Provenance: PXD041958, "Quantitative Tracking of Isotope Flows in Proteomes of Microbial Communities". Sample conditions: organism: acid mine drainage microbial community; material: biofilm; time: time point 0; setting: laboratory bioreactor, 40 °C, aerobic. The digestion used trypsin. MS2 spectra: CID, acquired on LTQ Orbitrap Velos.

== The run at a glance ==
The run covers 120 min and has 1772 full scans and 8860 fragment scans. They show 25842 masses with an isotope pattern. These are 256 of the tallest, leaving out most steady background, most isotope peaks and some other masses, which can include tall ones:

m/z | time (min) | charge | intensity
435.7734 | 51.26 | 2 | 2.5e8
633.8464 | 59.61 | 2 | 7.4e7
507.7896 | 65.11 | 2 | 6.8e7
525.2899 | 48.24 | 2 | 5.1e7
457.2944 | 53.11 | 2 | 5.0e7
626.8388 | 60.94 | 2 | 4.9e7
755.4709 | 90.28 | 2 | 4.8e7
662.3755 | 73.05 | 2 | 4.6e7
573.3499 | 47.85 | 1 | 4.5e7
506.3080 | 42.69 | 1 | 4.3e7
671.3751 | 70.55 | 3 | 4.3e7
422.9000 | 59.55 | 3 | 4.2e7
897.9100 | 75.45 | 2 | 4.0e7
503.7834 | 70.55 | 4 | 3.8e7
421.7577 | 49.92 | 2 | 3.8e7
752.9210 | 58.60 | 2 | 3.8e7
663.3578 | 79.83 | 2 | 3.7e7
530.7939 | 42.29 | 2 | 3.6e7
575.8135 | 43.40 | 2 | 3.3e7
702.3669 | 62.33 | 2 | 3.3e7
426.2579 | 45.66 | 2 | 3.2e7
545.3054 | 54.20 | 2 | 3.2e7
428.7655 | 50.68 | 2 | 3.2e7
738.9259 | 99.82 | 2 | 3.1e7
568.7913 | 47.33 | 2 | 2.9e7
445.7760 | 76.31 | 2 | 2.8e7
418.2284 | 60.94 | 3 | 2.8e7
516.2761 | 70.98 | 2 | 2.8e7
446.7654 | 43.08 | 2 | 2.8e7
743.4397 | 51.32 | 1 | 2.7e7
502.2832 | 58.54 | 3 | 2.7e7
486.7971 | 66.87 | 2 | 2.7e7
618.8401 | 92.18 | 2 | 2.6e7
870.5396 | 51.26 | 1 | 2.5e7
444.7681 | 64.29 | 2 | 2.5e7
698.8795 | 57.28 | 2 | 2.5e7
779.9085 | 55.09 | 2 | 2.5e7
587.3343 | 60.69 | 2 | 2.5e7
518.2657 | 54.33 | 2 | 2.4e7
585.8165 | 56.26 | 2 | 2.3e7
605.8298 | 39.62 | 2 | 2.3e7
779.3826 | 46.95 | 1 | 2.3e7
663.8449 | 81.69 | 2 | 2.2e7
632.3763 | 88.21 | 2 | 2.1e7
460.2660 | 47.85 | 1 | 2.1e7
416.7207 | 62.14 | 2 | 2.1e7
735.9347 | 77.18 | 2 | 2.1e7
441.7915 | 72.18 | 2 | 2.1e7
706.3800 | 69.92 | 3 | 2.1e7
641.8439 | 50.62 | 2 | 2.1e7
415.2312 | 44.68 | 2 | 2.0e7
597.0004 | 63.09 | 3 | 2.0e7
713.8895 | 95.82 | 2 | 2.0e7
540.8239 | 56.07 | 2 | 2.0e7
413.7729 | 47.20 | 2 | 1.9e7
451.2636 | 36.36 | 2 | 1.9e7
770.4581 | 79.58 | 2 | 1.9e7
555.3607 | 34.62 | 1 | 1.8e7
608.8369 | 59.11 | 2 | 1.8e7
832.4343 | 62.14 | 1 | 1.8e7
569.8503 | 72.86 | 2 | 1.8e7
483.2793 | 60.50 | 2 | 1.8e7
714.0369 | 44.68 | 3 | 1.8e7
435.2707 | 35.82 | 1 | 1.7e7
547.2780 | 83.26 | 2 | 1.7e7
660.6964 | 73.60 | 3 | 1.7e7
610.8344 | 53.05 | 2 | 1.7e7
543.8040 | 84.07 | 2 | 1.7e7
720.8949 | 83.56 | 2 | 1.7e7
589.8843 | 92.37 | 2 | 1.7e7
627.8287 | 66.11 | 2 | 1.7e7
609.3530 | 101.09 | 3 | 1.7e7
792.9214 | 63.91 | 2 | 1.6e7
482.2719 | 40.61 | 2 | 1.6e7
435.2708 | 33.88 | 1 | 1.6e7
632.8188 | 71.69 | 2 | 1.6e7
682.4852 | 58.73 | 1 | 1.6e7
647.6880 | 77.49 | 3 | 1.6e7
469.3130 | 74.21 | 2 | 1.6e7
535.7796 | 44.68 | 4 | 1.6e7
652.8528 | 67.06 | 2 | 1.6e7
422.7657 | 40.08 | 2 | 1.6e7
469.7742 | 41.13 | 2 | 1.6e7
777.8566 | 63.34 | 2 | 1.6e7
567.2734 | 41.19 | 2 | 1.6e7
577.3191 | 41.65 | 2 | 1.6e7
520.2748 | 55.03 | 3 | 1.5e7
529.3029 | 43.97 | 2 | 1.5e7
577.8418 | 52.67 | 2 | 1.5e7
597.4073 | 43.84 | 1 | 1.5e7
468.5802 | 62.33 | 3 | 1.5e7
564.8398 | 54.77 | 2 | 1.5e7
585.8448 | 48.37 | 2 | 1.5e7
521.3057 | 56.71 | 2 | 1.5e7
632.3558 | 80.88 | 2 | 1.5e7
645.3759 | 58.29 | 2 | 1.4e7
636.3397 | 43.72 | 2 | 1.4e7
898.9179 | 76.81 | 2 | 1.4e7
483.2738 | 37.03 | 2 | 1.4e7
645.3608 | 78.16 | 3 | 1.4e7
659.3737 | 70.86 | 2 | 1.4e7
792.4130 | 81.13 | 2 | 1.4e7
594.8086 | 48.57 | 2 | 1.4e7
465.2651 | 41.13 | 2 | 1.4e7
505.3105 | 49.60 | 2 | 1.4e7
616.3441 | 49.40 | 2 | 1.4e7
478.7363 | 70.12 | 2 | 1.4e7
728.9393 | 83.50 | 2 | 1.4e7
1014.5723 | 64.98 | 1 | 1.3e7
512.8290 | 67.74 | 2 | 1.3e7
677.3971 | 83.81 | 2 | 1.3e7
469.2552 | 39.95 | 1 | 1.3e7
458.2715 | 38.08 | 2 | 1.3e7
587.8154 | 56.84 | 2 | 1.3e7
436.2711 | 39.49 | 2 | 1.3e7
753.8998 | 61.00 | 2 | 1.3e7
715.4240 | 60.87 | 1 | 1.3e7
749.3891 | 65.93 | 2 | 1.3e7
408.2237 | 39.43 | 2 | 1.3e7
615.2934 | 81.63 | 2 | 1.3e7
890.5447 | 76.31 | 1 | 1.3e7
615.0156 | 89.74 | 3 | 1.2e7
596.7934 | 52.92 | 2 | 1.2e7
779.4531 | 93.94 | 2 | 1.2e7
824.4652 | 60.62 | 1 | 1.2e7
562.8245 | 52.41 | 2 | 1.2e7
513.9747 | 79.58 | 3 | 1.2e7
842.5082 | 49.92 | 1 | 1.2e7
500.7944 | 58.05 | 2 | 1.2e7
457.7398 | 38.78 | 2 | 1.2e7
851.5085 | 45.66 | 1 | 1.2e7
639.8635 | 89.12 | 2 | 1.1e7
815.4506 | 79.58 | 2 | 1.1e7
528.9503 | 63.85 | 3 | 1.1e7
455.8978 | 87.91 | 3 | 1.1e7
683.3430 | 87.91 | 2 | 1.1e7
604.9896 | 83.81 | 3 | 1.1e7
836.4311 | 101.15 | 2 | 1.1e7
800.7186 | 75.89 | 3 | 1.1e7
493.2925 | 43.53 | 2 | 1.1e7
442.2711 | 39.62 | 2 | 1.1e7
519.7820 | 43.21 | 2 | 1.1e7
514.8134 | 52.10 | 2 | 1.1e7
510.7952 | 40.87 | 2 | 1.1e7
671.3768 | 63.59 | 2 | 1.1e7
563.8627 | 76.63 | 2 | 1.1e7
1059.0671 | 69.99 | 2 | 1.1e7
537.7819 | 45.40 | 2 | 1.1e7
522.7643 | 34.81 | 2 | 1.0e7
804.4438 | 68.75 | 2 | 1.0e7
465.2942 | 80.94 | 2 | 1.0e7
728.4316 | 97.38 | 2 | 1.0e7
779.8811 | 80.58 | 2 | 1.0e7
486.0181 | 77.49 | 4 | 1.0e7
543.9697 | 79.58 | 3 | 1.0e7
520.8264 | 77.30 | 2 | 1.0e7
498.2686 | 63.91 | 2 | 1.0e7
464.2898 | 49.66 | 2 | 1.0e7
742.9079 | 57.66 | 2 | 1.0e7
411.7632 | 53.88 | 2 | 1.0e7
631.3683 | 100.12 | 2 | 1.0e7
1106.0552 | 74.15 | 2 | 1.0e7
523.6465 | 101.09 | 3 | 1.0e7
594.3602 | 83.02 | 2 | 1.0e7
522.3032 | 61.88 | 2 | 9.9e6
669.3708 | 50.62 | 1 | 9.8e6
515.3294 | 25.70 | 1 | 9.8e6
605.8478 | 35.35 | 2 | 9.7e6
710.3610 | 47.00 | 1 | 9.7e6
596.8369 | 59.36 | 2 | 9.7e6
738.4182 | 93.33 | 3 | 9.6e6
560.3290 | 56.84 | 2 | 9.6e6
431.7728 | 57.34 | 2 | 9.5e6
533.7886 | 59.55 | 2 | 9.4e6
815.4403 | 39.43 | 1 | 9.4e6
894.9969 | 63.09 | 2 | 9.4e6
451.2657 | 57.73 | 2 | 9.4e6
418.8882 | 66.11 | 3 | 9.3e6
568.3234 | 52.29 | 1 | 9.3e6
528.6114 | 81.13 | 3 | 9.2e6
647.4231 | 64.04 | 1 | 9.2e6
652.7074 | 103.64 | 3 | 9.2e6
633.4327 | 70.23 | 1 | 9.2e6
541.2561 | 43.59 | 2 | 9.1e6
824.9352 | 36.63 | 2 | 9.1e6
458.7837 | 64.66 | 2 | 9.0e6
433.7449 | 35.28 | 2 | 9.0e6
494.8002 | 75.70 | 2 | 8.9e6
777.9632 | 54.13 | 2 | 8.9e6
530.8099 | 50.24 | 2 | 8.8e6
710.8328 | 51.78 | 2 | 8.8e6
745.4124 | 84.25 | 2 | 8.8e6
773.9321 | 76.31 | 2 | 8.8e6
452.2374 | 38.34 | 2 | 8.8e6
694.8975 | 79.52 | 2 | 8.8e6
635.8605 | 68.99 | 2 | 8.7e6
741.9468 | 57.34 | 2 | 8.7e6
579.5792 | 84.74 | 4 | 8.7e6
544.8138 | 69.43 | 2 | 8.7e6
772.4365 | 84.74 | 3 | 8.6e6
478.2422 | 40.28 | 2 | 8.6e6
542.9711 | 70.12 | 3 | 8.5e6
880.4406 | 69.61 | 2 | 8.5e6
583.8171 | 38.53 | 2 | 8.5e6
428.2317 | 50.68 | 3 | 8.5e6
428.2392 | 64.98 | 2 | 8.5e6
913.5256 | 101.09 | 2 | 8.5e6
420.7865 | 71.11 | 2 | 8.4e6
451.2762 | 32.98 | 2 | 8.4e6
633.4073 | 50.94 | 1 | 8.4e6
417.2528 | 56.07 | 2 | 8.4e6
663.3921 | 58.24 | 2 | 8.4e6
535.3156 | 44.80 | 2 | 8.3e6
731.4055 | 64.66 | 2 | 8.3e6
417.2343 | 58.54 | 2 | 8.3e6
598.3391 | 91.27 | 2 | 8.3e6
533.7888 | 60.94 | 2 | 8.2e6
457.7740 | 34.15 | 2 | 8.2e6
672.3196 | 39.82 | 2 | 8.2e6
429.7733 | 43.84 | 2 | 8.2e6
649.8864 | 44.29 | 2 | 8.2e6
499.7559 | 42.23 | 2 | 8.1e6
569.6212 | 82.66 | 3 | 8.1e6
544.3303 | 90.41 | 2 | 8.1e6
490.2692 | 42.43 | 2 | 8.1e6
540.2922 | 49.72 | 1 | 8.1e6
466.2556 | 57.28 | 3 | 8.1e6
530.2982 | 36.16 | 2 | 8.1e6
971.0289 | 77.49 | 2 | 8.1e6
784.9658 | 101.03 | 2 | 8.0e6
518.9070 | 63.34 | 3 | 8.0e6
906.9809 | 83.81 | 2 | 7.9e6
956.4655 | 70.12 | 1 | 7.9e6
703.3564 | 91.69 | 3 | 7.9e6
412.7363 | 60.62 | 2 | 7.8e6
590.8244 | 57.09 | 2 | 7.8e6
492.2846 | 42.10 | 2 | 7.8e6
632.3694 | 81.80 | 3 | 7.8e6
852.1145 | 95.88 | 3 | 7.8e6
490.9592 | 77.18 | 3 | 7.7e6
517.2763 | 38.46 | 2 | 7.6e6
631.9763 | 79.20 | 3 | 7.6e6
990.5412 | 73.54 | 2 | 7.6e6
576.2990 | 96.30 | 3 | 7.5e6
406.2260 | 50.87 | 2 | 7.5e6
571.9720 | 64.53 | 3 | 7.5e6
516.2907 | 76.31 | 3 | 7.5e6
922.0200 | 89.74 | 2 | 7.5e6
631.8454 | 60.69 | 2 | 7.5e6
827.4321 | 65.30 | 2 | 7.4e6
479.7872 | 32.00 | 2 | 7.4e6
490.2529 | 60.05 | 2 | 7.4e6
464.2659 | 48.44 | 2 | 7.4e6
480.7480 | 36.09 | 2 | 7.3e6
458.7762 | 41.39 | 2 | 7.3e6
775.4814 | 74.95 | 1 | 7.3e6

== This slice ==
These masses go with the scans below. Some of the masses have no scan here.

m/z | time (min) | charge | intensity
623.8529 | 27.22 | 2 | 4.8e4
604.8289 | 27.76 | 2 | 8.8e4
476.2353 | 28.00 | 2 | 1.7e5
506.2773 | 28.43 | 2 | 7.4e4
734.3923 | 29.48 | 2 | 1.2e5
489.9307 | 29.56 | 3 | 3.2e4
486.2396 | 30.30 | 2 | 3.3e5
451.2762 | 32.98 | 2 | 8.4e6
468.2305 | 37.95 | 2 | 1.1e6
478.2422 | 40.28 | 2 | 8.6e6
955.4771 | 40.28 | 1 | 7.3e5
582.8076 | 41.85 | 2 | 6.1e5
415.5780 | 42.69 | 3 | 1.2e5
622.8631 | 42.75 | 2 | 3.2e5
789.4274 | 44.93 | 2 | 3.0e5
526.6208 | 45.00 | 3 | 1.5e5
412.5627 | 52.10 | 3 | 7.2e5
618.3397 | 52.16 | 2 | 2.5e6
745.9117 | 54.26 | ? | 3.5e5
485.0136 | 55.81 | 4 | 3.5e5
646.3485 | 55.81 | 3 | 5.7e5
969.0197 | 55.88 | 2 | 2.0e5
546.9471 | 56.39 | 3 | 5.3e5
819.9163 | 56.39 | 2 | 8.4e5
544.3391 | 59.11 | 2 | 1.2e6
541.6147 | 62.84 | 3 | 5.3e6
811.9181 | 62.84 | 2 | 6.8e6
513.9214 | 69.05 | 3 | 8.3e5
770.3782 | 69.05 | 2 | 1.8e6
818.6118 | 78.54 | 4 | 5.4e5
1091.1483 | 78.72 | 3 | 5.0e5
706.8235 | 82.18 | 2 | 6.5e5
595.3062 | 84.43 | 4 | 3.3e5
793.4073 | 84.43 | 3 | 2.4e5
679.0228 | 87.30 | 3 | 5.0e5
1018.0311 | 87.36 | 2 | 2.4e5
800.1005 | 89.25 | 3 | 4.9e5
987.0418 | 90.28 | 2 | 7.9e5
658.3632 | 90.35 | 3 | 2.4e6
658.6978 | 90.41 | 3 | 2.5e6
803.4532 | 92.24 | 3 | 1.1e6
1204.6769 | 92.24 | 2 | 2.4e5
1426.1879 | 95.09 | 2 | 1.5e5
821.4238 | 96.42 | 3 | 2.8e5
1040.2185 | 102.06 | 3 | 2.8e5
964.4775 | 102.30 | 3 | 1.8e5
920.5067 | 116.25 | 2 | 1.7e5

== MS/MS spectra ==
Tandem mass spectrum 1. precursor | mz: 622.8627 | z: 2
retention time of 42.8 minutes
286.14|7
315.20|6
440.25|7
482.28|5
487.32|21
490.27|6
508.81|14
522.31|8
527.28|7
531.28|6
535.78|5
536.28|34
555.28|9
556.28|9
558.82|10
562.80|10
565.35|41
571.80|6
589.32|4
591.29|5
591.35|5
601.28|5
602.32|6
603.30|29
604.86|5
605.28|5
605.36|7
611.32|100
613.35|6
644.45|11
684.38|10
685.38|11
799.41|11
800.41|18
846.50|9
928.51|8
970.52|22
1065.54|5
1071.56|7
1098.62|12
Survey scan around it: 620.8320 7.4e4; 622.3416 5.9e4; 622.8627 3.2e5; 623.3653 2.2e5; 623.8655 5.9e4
Explained peaks:
644.45 y5
846.50 y7
508.81 y9^2
565.35 y10^2
286.14 b3
601.28 b6
970.52 b9
1098.62 b10
Potential peptides:
* DLGLSDKQIKK, 99%

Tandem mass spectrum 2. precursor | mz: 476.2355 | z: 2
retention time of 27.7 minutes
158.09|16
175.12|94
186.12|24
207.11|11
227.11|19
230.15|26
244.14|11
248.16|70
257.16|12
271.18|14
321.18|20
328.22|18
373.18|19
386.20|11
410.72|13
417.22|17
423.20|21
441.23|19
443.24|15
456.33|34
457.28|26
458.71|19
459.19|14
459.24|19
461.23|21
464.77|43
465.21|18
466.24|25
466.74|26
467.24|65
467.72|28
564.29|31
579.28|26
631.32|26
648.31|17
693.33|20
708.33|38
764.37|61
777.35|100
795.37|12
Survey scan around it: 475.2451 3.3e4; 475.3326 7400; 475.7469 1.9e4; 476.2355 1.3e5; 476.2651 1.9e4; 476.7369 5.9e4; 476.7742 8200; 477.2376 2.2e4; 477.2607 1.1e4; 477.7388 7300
Explained peaks:
175.12 y1
579.28 y4
708.33 y5
244.14 b2
373.18 b3
648.31 b5
777.35 b6
158.09 y1-17
227.11 b2-17
467.72 precursor-17^2
Potential peptides:
* SREQFER, 85%
* other, 15%

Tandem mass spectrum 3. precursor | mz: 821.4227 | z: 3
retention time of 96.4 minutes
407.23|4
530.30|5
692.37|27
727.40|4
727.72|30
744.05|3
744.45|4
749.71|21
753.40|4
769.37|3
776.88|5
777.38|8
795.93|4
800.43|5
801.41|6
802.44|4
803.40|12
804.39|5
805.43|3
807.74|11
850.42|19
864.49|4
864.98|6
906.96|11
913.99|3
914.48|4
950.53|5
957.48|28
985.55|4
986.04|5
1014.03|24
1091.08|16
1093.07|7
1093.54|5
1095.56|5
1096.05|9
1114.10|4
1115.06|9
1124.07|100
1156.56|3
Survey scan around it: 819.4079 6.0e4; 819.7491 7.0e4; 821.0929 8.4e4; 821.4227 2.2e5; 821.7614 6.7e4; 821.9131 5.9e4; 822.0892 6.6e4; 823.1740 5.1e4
Explained peaks:
776.88 y14^2
850.42 y15^2
906.96 y16^2
957.48 y17^2
1014.03 y18^2
1095.56 y19^2
1124.07 y20^2
749.71 y20^3
1115.06 y20-18^2
530.30 b5-18
777.38 y14^2 iso1
1096.05 y19^2 iso1
Potential peptides:
* TIGYLTIFTDVTAHTHLDEVSK as its M+1 isotope, 90%

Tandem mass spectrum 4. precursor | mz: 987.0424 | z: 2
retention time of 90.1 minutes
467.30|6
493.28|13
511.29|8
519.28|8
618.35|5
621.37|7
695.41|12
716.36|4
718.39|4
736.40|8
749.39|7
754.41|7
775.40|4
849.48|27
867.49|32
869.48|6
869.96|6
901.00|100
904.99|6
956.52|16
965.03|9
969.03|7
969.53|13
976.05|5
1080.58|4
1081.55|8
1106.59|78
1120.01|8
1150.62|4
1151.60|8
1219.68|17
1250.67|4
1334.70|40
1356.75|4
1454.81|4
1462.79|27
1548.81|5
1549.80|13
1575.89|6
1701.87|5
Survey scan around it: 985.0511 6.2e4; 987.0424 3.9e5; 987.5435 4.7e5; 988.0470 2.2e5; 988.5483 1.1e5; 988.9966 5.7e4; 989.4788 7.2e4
Explained peaks:
519.28 y5
618.35 y6
749.39 y7
1106.59 y10
1219.68 y11
1334.70 y12
1462.79 y13
1575.89 y14
901.00 y16^2
511.29 b5
754.41 b7
867.49 b8
1454.81 b13
493.28 b5-18
621.37 b6-18
736.40 b7-18
849.48 b8-18
869.96 b16-17^2
904.99 b17-18^2
467.30 internal-PQIK
695.41 internal-PQIKDI
Potential peptides:
* ATPQIKDIPFLMVTAEAK, 99%

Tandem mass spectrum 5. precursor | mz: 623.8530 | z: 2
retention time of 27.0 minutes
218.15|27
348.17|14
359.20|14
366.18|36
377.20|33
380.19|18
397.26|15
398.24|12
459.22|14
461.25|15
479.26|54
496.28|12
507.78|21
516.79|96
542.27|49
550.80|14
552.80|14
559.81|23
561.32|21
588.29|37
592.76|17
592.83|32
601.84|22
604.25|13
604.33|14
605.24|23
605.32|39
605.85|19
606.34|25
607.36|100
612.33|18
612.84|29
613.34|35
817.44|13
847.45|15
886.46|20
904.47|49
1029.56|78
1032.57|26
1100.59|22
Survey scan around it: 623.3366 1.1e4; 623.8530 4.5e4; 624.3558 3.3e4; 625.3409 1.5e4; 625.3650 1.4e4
Explained peaks:
218.15 y2
817.44 y7
904.47 y8
1032.57 y9
516.79 y9^2
1029.56 b9
1100.59 b10
550.80 b10^2
886.46 y8-18
507.78 y9-18^2
Potential peptides:
* TLKSENKIDAK, 99%

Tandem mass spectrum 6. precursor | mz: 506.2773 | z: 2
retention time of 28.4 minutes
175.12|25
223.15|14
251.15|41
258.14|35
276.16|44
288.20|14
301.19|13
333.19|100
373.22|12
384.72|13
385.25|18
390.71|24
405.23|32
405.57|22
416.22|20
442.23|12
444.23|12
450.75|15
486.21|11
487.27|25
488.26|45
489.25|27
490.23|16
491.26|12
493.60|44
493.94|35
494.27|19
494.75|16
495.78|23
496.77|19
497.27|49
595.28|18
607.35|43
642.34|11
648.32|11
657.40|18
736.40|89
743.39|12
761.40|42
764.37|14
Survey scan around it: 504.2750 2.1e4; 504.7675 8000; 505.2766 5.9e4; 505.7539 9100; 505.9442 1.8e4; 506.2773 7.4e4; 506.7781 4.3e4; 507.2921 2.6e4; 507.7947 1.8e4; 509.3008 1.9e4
Explained peaks:
276.16 y2
648.32 y5
761.40 y6
251.15 b2
736.40 b6
258.14 y2-18
743.39 y6-18
223.15 a2
497.27 precursor-18^2
Potential peptides:
* HLIKEN(+0.98)EK, 50%
* other, 50%

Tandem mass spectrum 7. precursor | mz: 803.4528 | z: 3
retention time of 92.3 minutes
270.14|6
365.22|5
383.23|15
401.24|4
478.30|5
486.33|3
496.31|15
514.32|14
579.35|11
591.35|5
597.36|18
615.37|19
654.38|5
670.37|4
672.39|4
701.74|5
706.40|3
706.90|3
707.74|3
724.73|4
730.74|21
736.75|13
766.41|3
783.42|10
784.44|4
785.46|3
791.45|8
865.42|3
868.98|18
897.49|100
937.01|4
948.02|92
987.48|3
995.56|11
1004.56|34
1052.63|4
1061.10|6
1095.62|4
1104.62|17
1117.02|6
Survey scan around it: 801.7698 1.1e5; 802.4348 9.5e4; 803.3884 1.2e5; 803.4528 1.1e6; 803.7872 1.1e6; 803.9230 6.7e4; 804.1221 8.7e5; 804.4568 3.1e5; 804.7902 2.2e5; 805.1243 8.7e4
Explained peaks:
478.30 y8^2
591.35 y10^2
706.40 y12^2
868.98 y15^2
897.49 y16^2
948.02 y17^2
1004.56 y18^2
1061.10 y19^2
707.74 y19^3
1104.62 y20^2
736.75 y20^3
401.24 b4
514.32 b5
615.37 b6
672.39 b7
995.56 y18-18^2
1095.62 y20-18^2
270.14 b3-18
383.23 b4-18
496.31 b5-18
597.36 b6-18
654.38 b7-18
783.42 b8-18
486.33 a5
706.90 y12^2 iso1
Potential peptides:
* SLSLLTGEPVMVEPIRLPETVK, 90%

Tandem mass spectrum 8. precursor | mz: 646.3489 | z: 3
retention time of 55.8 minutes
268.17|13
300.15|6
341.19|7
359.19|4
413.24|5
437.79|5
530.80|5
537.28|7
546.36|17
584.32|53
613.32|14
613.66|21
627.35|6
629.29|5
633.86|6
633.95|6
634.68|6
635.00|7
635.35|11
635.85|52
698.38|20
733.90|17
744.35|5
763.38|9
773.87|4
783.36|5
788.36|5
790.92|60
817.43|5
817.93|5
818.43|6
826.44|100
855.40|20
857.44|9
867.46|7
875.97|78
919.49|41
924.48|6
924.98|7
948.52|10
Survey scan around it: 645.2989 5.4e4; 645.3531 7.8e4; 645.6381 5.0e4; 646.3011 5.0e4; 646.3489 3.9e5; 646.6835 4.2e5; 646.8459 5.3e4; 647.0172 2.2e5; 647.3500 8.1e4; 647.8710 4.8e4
Explained peaks:
546.36 y5
437.79 y8^2
633.86 y11^2
698.38 y12^2
733.90 y13^2
790.92 y14^2
826.44 y15^2
875.97 y16^2
584.32 y16^3
919.49 y17^2
613.32 y17^3
817.43 y15-18^2
817.93 y15-17^2
867.46 y16-17^2
268.17 b3-18
359.19 internal-TVAS
613.66 y17^3 iso1
818.43 y15-17^2 iso1
Potential peptides:
* VSVANAENYDKTVASLKK, 99%

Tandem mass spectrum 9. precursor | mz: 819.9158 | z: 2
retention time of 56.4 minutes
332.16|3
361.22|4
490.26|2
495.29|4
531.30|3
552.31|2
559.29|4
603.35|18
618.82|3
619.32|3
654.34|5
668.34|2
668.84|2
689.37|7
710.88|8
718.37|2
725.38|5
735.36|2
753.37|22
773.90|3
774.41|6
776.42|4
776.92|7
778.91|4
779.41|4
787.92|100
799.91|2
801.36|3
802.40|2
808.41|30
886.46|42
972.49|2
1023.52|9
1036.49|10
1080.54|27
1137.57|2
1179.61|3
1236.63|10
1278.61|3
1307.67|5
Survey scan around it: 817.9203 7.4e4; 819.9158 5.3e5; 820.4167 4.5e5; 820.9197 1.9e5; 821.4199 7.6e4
Explained peaks:
361.22 y3
490.26 y4
603.35 y5
718.37 y6
886.46 y8
1023.52 y9
1080.54 y10
1179.61 y11
1236.63 y12
618.82 y12^2
1307.67 y13
654.34 y13^2
710.88 y14^2
332.16 b3
559.29 b6
753.37 b8
1036.49 b11
1278.61 b13
495.29 b6-64
552.31 b7-64
689.37 b8-64
735.36 b8-18
972.49 b11-64
531.30 a6
725.38 a8
787.92 precursor-64^2
619.32 y12^2 iso1
Potential peptides:
* M(+15.99)ALAGVGHPADLESVR, 99%

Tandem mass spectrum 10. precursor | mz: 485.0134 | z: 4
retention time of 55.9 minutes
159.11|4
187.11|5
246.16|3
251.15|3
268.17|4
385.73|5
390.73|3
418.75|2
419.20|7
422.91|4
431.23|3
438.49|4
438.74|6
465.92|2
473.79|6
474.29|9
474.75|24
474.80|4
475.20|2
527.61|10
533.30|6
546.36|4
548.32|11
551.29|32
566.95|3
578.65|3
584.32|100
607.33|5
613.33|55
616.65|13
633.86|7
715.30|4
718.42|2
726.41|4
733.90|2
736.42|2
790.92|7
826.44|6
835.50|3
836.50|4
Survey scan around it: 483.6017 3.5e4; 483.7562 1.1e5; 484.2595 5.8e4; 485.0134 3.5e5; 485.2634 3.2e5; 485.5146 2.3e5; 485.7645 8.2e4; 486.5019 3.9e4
Same neutral mass as scan 8, in a different charge state and at about the same time. Recurring here: scan 8's y5, y11^2, y13^2, y14^2, y15^2, y16^3 and y17^3.
Explained peaks:
159.11 y4^3
546.36 y5
633.86 y11^2
422.91 y11^3
465.92 y12^3
733.90 y13^2
790.92 y14^2
527.61 y14^3
826.44 y15^2
551.29 y15^3
584.32 y16^3
438.49 y16^4
613.33 y17^3
187.11 b2
268.17 b3-18
438.74 y16^4 iso1
Potential peptides:
* VSVANAENYDKTVASLKK, 99%

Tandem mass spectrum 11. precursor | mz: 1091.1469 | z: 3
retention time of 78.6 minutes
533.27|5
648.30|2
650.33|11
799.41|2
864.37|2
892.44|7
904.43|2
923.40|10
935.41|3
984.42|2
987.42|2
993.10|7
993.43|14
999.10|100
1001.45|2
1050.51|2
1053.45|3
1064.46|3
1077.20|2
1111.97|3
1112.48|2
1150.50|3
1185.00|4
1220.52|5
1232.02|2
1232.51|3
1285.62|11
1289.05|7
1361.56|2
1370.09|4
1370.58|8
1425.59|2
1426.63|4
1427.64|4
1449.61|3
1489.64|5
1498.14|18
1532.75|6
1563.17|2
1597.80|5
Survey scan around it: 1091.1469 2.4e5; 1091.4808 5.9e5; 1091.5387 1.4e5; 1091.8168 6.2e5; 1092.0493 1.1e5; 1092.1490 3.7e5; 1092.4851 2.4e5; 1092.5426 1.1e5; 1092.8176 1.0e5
Explained peaks:
533.27 y4
648.30 y5
864.37 y7
935.41 y8
1064.46 y9
923.40 y16^2
1185.00 y20^2
1220.52 y21^2
1289.05 y22^2
1370.58 y23^2
1449.61 y25^2
1498.14 y26^2
999.10 y26^3
1053.45 y27^3
1050.51 b9
1426.63 b12
1370.09 b24^2
1563.17 b27^2
1361.56 b24-17^2
1489.64 b26-18^2
1427.64 b12 iso1
Potential peptides:
* LYPGTYHAFFNDTGMSYNKEASEDAWEK, 99%

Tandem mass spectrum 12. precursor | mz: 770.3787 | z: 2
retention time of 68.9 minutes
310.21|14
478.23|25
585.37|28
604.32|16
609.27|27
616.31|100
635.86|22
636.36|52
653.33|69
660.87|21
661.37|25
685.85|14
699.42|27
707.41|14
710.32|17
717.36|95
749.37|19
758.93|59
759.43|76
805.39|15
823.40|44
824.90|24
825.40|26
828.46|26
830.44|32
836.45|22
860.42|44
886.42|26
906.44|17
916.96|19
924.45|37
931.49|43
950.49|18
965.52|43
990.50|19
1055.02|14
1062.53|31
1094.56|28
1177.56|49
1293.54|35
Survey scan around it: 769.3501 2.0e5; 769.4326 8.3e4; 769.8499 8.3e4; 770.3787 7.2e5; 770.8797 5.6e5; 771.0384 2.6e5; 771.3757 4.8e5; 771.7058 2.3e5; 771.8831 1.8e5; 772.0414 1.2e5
Explained peaks:
616.31 y5
717.36 y6
830.44 y7
931.49 y8
1062.53 y9
1177.56 y10
653.33 y11^2
478.23 b4
609.27 b5
710.32 b6
823.40 b7
924.45 b8
805.39 b7-18
906.44 b8-18
Potential peptides:
* SFKN(+0.98)MTITPGWEK, 99%

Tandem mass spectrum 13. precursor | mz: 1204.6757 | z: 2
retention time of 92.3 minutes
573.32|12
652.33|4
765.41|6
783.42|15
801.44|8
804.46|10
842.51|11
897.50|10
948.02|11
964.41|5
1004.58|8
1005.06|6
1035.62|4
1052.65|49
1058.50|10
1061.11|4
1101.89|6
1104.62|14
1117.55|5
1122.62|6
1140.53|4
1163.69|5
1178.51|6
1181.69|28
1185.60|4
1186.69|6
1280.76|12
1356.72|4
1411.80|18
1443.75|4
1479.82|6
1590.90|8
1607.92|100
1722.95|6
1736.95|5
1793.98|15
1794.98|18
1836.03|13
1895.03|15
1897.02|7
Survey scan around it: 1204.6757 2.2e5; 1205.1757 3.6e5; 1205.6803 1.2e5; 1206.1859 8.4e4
The same neutral mass as scan 7, at another charge and at about the same time. Shared peaks include scan 7's y16^2, y17^2, y19^2 and y20^2.
Explained peaks:
573.32 y5
842.51 y7
1052.65 y9
1181.69 y10
1280.76 y11
1411.80 y12
1607.92 y14
804.46 y14^2
1793.98 y16
897.50 y16^2
1895.03 y17
948.02 y17^2
1061.11 y19^2
1104.62 y20^2
801.44 b8
1356.72 b13
1722.95 b16
1836.03 b17
1035.62 y9-17
1590.90 y14-17
783.42 b8-18
1122.62 b21-18^2
1794.98 y16 iso1
Potential peptides:
* SLSLLTGEPVMVEPIRLPETVK, 99%

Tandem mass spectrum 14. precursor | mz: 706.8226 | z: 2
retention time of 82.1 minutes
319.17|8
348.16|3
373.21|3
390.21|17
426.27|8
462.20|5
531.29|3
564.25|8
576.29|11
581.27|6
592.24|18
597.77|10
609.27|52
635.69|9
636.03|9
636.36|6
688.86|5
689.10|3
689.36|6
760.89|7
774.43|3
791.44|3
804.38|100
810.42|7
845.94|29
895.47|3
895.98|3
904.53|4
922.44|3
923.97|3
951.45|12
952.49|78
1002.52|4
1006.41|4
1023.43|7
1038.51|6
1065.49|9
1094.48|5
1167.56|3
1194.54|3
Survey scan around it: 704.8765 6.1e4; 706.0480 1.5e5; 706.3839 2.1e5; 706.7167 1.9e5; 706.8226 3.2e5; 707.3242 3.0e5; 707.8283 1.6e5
Explained peaks:
319.17 y3
390.21 y4
576.29 y5
804.38 y7
951.45 y8
1065.49 y9
1194.54 y10
597.77 y10^2
348.16 b3
462.20 b4
609.27 b5
1023.43 b8
1094.48 b9
592.24 b5-17
1006.41 b8-17
581.27 a5
Potential peptides:
* AFENFPMWAGSR, 99%

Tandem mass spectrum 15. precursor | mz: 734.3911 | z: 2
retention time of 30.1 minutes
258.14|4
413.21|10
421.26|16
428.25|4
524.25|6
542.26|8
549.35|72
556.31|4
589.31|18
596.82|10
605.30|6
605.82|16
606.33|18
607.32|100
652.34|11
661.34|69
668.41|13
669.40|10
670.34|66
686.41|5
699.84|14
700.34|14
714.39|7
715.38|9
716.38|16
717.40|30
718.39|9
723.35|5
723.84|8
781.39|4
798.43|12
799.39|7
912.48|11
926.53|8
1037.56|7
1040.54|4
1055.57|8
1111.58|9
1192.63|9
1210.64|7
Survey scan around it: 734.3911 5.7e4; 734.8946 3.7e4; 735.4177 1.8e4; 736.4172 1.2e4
Explained peaks:
413.21 y3
542.26 y4
670.34 y5
799.39 y6
912.48 y7
1040.54 y8
1111.58 y9
1210.64 y10
605.82 y10^2
258.14 b2
428.25 b4
556.31 b5
798.43 b7
926.53 b8
1055.57 b9
1192.63 b10
596.82 b10^2
661.34 b11^2
524.25 y4-18
652.34 y5-18
781.39 y6-18
1037.56 b9-18
606.33 y10^2 iso1
Potential peptides:
* KEVAQLEKEHEK, 99%

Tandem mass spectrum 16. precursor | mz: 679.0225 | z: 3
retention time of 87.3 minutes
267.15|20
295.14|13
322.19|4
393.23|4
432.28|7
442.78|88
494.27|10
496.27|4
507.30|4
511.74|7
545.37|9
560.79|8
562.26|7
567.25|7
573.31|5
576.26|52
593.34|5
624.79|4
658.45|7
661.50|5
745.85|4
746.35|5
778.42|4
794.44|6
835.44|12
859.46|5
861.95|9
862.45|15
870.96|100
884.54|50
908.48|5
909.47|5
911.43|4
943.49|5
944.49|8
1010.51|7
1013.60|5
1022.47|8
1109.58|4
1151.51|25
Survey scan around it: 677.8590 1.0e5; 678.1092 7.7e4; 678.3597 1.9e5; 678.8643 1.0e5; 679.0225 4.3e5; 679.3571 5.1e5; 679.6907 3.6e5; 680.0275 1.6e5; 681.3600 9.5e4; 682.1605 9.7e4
Explained peaks:
432.28 y4
545.37 y5
658.45 y6
884.54 y8
442.78 y8^2
1013.60 y9
507.30 y9^2
835.44 y15^2
870.96 y16^2
944.49 y17^2
295.14 b2
1022.47 b9
511.74 b9^2
1151.51 b10
576.26 b10^2
624.79 b11^2
745.85 b13^2
861.95 y16-18^2
862.45 y16-17^2
567.25 b10-18^2
267.15 a2
746.35 b13^2 iso1
Potential peptides:
* FFASEHFGVEPQ(+0.98)IITLAK, 98%

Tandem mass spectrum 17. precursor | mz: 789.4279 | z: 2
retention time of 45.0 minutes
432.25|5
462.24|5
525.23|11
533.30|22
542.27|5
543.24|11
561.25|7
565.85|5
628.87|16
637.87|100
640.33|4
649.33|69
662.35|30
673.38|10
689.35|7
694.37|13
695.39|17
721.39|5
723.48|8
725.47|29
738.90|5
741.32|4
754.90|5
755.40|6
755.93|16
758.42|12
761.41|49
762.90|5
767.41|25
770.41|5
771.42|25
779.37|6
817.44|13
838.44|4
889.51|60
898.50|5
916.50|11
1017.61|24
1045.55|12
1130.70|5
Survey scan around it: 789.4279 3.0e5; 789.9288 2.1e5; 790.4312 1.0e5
Explained peaks:
432.25 y4
533.30 y5
662.35 y6
761.41 y7
889.51 y8
1017.61 y9
1130.70 y10
565.85 y10^2
637.87 y12^2
695.39 y13^2
738.90 y14^2
561.25 b6
689.35 b7
817.44 b8
916.50 b9
1045.55 b10
628.87 y12-18^2
543.24 b6-18
898.50 b9-18
Potential peptides:
* TSDGSLKKVETTVGR, 99%

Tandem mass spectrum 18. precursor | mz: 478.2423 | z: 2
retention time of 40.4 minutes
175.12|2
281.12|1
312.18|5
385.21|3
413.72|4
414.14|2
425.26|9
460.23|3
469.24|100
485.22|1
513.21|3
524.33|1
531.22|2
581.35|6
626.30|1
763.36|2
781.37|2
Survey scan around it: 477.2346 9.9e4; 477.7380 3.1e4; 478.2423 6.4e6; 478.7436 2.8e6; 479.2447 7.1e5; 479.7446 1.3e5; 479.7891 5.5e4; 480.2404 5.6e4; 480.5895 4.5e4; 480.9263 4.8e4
Explained peaks:
175.12 y1
312.18 y2
425.26 y3
524.33 y4
581.35 y5
385.21 y7^2
413.72 y8^2
531.22 b6
781.37 b8
414.14 b5-18
513.21 b6-18
626.30 b7-18
763.36 b8-18
469.24 precursor-18^2
Potential peptides:
* EGGMGVIHR, 99%

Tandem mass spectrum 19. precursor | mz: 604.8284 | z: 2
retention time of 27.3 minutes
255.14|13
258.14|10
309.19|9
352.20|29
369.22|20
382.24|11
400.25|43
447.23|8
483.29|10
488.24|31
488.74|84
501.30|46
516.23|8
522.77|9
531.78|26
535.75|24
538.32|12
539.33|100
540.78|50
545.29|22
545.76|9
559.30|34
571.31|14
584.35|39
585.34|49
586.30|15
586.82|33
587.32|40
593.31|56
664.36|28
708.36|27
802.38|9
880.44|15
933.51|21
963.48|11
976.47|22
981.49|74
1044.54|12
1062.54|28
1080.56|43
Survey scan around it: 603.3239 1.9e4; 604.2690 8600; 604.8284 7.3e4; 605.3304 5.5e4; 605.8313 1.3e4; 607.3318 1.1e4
Explained peaks:
501.30 y4
664.36 y5
880.44 y7
981.49 y8
1080.56 y9
540.78 y9^2
545.29 b5
708.36 b6
933.51 b8
1062.54 b9
531.78 b9^2
258.14 y2-18
483.29 y4-18
963.48 y8-18
1044.54 b9-18
522.77 b9-18^2
Potential peptides:
* KVTSQ(+0.98)YPKEK, 98%

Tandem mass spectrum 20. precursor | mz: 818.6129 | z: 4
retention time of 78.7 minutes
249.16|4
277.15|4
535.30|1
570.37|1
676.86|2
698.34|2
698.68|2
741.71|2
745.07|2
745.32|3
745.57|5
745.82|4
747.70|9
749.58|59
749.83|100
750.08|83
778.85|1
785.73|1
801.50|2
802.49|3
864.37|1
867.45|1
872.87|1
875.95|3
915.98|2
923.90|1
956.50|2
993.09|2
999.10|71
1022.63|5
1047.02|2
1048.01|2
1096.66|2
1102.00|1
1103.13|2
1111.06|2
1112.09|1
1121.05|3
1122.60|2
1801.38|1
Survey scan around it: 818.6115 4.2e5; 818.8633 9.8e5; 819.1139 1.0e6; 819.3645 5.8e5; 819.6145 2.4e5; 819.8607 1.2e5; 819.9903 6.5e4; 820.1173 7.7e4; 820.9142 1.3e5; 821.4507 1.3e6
Explained peaks:
864.37 y7
778.85 y13^2
872.87 y15^2
999.10 y26^3
749.58 y26^4
277.15 b2
249.16 a2
749.83 y26^4 iso1
750.08 y26^4 iso2
Potential peptides:
* LYPGTYHAFFNDTGMSYNKEASEDAWEK, 60%
* other, 40%

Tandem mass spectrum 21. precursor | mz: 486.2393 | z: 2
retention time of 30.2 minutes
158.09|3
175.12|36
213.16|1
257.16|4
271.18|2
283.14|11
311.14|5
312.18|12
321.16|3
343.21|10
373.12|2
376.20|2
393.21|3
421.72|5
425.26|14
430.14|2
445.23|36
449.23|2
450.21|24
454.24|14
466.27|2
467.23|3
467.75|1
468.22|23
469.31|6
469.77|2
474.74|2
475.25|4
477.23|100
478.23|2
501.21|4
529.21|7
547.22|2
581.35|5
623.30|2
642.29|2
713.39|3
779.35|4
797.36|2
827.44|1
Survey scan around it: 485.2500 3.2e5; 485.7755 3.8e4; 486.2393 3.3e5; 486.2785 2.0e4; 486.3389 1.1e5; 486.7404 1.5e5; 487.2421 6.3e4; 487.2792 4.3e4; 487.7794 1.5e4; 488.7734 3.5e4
Relative to scan 18, the neutral mass is about 15.99 Da heavier. Shared peaks include scan 18's y1, y2, y3 and y5. Shifted by that mass, divided by the ion's charge: that scan's b6 to 547.22, b8 to 797.36, y7^2 to 393.21, y8^2 to 421.72.
Explained peaks:
175.12 y1
312.18 y2
425.26 y3
581.35 y5
393.21 y7^2
421.72 y8^2
547.22 b6
797.36 b8
158.09 y1-17
373.12 b4-18
430.14 b5-18
529.21 b6-18
642.29 b7-18
779.35 b8-18
454.24 precursor-64^2
477.23 precursor-18^2
213.16 internal-VI
Potential peptides:
* EGGM(+15.99)GVIHR, 99%

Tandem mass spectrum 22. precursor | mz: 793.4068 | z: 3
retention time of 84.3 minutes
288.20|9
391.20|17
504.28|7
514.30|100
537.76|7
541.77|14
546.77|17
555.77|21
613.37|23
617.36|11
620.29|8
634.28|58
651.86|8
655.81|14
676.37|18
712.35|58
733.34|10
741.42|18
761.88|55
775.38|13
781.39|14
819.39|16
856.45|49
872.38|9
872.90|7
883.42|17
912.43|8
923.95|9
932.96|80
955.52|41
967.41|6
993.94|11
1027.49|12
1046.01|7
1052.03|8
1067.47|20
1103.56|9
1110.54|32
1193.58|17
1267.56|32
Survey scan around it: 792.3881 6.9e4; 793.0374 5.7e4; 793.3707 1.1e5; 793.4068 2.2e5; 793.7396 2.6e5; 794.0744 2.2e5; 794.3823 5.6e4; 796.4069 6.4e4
Explained peaks:
288.20 y2
514.30 y4
613.37 y5
741.42 y6
856.45 y7
955.52 y8
676.37 y12^2
1052.03 y18^2
1027.49 b8
620.29 b10^2
655.81 b11^2
712.35 b12^2
761.88 b13^2
819.39 b14^2
883.42 b15^2
932.96 b16^2
1046.01 b18^2
923.95 b16-18^2
391.20 internal-KDF
Potential peptides:
* FKEMKDFTPDAIVDQVPELR, 99%

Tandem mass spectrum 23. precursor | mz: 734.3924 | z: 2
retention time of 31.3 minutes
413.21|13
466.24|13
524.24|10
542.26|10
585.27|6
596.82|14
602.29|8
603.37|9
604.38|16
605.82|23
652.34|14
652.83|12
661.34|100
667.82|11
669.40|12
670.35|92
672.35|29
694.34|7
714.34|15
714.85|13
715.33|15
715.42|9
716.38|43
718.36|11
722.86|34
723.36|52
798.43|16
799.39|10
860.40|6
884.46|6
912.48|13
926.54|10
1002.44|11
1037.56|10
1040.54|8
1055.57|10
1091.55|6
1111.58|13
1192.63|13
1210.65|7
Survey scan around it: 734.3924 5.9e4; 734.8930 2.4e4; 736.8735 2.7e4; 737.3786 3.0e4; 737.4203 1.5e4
Same precursor as scan 15. Shared peaks include scan 15's y4, y5, y6, y7, y8, y9, y10 and y10^2.
Explained peaks:
413.21 y3
542.26 y4
670.35 y5
799.39 y6
912.48 y7
1040.54 y8
1111.58 y9
1210.65 y10
605.82 y10^2
669.40 b6
798.43 b7
926.54 b8
1055.57 b9
1192.63 b10
596.82 b10^2
661.34 b11^2
524.24 y4-18
652.34 y5-18
1037.56 b9-18
652.83 b11-17^2
Potential peptides:
* KEVAQLEKEHEK, 99%

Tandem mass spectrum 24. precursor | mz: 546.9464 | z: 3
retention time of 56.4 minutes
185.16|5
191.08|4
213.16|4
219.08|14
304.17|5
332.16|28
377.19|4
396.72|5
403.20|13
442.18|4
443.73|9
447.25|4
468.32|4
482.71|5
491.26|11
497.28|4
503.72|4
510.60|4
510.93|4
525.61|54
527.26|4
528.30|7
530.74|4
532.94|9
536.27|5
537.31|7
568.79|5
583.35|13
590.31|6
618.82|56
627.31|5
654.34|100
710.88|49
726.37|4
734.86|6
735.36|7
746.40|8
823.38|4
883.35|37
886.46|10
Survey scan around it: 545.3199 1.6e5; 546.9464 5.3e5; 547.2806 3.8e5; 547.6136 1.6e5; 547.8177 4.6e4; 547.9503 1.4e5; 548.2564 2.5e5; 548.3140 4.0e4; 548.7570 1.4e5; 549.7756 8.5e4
The same neutral mass as scan 9, in a different charge state and at about the same time. Recurring here: that scan's b3, y8, y12^2, y13^2 and y14^2.
Explained peaks:
886.46 y8
443.73 y8^2
590.31 y11^2
618.82 y12^2
654.34 y13^2
710.88 y14^2
746.40 y15^2
219.08 b2
332.16 b3
403.20 b4
377.19 b8^2
735.36 b8-18
191.08 a2
304.17 a3
525.61 precursor-64^3
Potential peptides:
* M(+15.99)ALAGVGHPADLESVR, 90%

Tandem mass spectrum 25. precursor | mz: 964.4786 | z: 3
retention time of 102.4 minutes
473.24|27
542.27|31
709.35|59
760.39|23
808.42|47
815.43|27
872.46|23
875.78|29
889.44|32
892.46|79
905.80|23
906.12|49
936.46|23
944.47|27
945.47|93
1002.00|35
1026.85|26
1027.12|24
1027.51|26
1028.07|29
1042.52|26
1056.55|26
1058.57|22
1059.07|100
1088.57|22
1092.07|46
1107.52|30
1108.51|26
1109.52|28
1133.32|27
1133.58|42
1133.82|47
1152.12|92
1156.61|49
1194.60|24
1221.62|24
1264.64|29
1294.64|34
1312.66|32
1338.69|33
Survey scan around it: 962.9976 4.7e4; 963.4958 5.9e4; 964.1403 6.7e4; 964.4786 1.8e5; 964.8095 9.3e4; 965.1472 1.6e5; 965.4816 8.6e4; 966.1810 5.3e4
Explained peaks:
709.35 y5
808.42 y6
945.47 y7
473.24 y7^2
1058.57 y8
1156.61 y19^2
1264.64 y21^2
892.46 y22^3
1042.52 b18^2
1092.07 b19^2
1294.64 b22^2
1221.62 b21-17^2
Potential peptides:
* SEFSEEEIQALKVDDIIHVYLEER, 90%

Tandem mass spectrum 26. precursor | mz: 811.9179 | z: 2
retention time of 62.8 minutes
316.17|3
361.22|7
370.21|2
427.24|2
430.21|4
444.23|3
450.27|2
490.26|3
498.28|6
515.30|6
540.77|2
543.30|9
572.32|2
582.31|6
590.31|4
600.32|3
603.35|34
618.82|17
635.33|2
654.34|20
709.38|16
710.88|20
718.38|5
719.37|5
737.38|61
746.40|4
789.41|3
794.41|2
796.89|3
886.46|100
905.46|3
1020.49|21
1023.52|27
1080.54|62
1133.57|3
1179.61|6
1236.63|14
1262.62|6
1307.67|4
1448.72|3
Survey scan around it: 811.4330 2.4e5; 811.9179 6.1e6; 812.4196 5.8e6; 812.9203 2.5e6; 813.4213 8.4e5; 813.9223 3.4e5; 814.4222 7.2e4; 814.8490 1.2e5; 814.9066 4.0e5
Relative to scan 9, this peptide measures about 16.00 Da lighter. Shared peaks include that scan's y9, y10, y11, y12, y12^2, y13, y13^2 and y14^2. Shifted by that mass: scan 9's b3 to 316.17, b6 to 543.30, b8 to 737.38, b11 to 1020.49, b13 to 1262.62.
Explained peaks:
361.22 y3
490.26 y4
603.35 y5
718.38 y6
789.41 y7
886.46 y8
1023.52 y9
1080.54 y10
540.77 y10^2
1179.61 y11
590.31 y11^2
1236.63 y12
618.82 y12^2
1307.67 y13
654.34 y13^2
710.88 y14^2
746.40 y15^2
316.17 b3
444.23 b5
543.30 b6
600.32 b7
737.38 b8
905.46 b10
1020.49 b11
1133.57 b12
1262.62 b13
1448.72 b15
582.31 b7-18
719.37 b8-18
515.30 a6
572.32 a7
709.38 a8
Potential peptides:
* MALAGVGHPADLESVR, 99%

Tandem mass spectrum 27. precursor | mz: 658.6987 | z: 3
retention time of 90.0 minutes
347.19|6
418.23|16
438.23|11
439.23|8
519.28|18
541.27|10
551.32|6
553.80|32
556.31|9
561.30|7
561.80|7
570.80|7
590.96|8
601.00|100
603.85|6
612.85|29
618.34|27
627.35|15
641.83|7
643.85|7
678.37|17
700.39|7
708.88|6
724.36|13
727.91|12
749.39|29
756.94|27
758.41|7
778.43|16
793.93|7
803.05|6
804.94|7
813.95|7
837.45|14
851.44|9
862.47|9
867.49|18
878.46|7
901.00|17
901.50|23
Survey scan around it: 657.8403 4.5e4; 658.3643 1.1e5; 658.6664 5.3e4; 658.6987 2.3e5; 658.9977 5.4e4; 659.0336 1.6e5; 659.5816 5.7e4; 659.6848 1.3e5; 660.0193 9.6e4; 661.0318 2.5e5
Explained peaks:
347.19 y3
418.23 y4
519.28 y5
618.34 y6
749.39 y7
862.47 y8
553.80 y10^2
901.00 y16^2
601.00 y16^3
867.49 b8
556.31 b10^2
612.85 b11^2
678.37 b12^2
727.91 b13^2
778.43 b14^2
813.95 b15^2
603.85 b11-18^2
804.94 b15-18^2
901.50 y16^2 iso1
Potential peptides:
* ATPQIKDIPFLMVTAEAK as its M+1 isotope, 99%

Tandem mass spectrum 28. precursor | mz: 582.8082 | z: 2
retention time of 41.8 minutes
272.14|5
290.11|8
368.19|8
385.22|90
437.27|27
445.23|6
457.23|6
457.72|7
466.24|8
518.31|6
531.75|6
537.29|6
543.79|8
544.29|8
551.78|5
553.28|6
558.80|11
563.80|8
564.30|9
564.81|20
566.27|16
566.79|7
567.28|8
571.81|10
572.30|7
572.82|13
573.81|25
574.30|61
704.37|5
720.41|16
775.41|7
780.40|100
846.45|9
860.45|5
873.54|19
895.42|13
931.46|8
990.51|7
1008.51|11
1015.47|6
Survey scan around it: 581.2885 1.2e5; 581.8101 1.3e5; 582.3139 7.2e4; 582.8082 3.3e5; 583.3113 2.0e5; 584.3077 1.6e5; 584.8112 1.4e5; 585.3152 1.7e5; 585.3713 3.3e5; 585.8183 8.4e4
Explained peaks:
780.40 y8
895.42 y9
1008.51 y10
385.22 b3
704.37 b6
775.41 b7
846.45 b8
990.51 b10
368.19 b3-17
573.81 precursor-18^2
574.30 precursor-17^2
Potential peptides:
* RLDGVYAAGSR, 99%

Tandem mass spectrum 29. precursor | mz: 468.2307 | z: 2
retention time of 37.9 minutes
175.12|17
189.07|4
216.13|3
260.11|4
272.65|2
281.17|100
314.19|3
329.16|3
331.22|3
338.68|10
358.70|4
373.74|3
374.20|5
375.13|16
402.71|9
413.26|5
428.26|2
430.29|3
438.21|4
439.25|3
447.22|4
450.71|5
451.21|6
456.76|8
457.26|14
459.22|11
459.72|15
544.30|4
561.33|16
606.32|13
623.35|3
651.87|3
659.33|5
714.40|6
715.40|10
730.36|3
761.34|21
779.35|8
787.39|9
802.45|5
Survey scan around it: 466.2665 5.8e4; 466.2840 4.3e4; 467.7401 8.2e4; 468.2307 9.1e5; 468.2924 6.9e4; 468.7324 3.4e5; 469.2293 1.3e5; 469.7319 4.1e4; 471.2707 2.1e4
Explained peaks:
175.12 y1
331.22 y2
561.33 y4
281.17 y4^2
338.68 y5^2
374.20 y6^2
402.71 y7^2
189.07 b2
260.11 b3
375.13 b4
761.34 b7
314.19 y2-17
413.26 y3-17
544.30 y4-17
272.65 y4-17^2
659.33 y5-17
730.36 y6-17
787.39 y7-17
459.22 precursor-18^2
459.72 precursor-17^2
Potential peptides:
* MGAN(+0.98)MVRR, 99%

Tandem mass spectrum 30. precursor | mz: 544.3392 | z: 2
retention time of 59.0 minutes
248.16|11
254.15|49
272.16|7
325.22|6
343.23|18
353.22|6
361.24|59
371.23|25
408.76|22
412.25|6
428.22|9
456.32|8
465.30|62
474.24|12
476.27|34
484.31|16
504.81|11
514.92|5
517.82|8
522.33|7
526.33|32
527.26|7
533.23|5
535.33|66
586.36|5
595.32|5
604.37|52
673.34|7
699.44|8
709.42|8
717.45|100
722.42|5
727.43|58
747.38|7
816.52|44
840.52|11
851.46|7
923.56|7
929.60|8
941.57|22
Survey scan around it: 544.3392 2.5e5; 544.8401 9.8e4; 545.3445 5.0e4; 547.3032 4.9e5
Explained peaks:
248.16 y2
361.24 y3
476.27 y4
604.37 y5
717.45 y6
816.52 y7
408.76 y7^2
929.60 y8
465.30 y8^2
272.16 b3
371.23 b4
484.31 b5
727.43 b7
840.52 b8
941.57 b9
343.23 y3-18
586.36 y5-18
699.44 y6-18
254.15 b3-18
353.22 b4-18
709.42 b7-18
923.56 b9-18
535.33 precursor-18^2
Potential peptides:
* GTLVLKN(+0.98)LTK, 99%

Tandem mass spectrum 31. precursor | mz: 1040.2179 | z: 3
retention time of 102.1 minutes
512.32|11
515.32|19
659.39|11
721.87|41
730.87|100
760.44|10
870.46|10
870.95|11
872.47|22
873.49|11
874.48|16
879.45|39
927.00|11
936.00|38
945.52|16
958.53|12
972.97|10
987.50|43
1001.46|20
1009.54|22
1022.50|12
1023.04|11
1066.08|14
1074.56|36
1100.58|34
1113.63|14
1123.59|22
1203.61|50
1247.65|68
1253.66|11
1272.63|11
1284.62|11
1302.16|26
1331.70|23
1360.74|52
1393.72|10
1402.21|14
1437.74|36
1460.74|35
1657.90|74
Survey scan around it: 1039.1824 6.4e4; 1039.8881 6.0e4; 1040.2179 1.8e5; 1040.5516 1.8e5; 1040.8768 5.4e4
Explained peaks:
515.32 y5
872.47 y8
987.50 y9
1100.58 y10
1247.65 y11
1360.74 y12
1657.90 y15
512.32 b4
659.39 b5
760.44 b6
874.48 b7
945.52 b8
1074.56 b9
1203.61 b10
1331.70 b11
1460.74 b12
730.87 b12^2
879.45 b15^2
936.00 b16^2
1009.54 b17^2
1066.08 b18^2
1123.59 b19^2
1302.16 b22^2
1402.21 b24^2
1437.74 b25^2
721.87 b12-18^2
870.46 b15-18^2
870.95 b15-17^2
927.00 b16-18^2
1393.72 b24-17^2
Potential peptides:
* LREIFTNAEEKEPSIIFIDEIDSIAPK as its M+1 isotope, 99%

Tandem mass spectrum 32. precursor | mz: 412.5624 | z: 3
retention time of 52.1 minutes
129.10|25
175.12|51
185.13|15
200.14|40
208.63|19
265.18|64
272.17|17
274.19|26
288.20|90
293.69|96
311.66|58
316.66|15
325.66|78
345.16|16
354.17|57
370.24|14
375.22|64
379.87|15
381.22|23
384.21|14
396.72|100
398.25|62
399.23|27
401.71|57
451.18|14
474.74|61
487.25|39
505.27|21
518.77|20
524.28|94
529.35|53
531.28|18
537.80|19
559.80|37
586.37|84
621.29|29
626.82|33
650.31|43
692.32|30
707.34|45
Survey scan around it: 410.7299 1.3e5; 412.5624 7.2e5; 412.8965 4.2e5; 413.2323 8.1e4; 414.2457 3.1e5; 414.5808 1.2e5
Explained peaks:
175.12 y1
288.20 y2
208.63 y3^2
529.35 y4
265.18 y4^2
586.37 y5
293.69 y5^2
375.22 y6^2
518.77 y9^2
200.14 b2
487.25 b5
650.31 b6
325.66 b6^2
707.34 b7
354.17 b7^2
474.74 b9^2
531.28 b10^2
398.25 y3-18
399.23 y3-17
316.66 b6-18^2
345.16 b7-18^2
401.71 b8-18^2
451.18 internal-ASEY
Potential peptides:
* AKASEYGLQLR, 99%

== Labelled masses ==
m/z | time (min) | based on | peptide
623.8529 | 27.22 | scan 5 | TLKSENKIDAK
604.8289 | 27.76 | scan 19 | KVTSQ(+0.98)YPKEK
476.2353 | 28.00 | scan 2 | SREQFER
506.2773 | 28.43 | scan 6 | HLIKEN(+0.98)EK (only a guess)
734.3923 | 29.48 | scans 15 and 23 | KEVAQLEKEHEK
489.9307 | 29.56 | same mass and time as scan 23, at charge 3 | KEVAQLEKEHEK
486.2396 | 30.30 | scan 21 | EGGM(+15.99)GVIHR
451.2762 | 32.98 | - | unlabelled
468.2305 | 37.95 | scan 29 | MGAN(+0.98)MVRR
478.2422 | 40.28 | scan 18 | EGGMGVIHR
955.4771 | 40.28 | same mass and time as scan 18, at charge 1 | EGGMGVIHR
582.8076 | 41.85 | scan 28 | RLDGVYAAGSR
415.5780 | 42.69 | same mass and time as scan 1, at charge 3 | DLGLSDKQIKK
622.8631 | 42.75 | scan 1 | DLGLSDKQIKK
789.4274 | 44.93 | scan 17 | TSDGSLKKVETTVGR
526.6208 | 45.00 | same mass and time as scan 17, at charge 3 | TSDGSLKKVETTVGR
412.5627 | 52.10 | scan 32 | AKASEYGLQLR
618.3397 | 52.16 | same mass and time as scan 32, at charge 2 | AKASEYGLQLR
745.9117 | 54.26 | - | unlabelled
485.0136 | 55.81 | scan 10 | VSVANAENYDKTVASLKK
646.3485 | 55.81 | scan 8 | VSVANAENYDKTVASLKK
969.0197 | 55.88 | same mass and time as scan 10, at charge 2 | VSVANAENYDKTVASLKK
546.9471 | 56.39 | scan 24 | M(+15.99)ALAGVGHPADLESVR
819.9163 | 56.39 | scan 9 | M(+15.99)ALAGVGHPADLESVR
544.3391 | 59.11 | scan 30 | GTLVLKN(+0.98)LTK
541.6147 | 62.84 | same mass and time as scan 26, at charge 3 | MALAGVGHPADLESVR
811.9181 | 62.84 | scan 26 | MALAGVGHPADLESVR
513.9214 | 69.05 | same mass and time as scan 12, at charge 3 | SFKN(+0.98)MTITPGWEK
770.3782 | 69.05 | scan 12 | SFKN(+0.98)MTITPGWEK
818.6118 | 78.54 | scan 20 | LYPGTYHAFFNDTGMSYNKEASEDAWEK (uncertain)
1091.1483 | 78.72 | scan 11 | LYPGTYHAFFNDTGMSYNKEASEDAWEK
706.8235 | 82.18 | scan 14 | AFENFPMWAGSR
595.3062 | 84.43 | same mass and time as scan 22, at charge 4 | FKEMKDFTPDAIVDQVPELR
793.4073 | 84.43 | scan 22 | FKEMKDFTPDAIVDQVPELR
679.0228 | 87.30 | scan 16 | FFASEHFGVEPQ(+0.98)IITLAK
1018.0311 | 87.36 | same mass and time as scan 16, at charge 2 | FFASEHFGVEPQ(+0.98)IITLAK
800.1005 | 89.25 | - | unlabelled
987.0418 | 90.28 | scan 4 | ATPQIKDIPFLMVTAEAK
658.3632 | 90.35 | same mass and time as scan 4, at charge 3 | ATPQIKDIPFLMVTAEAK
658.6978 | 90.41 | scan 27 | ATPQIKDIPFLMVTAEAK as its M+1 isotope
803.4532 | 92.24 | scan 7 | SLSLLTGEPVMVEPIRLPETVK
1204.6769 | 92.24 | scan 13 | SLSLLTGEPVMVEPIRLPETVK
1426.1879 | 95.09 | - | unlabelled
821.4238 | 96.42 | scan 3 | TIGYLTIFTDVTAHTHLDEVSK as its M+1 isotope
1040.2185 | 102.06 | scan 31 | LREIFTNAEEKEPSIIFIDEIDSIAPK as its M+1 isotope
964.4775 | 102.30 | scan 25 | SEFSEEEIQALKVDDIIHVYLEER
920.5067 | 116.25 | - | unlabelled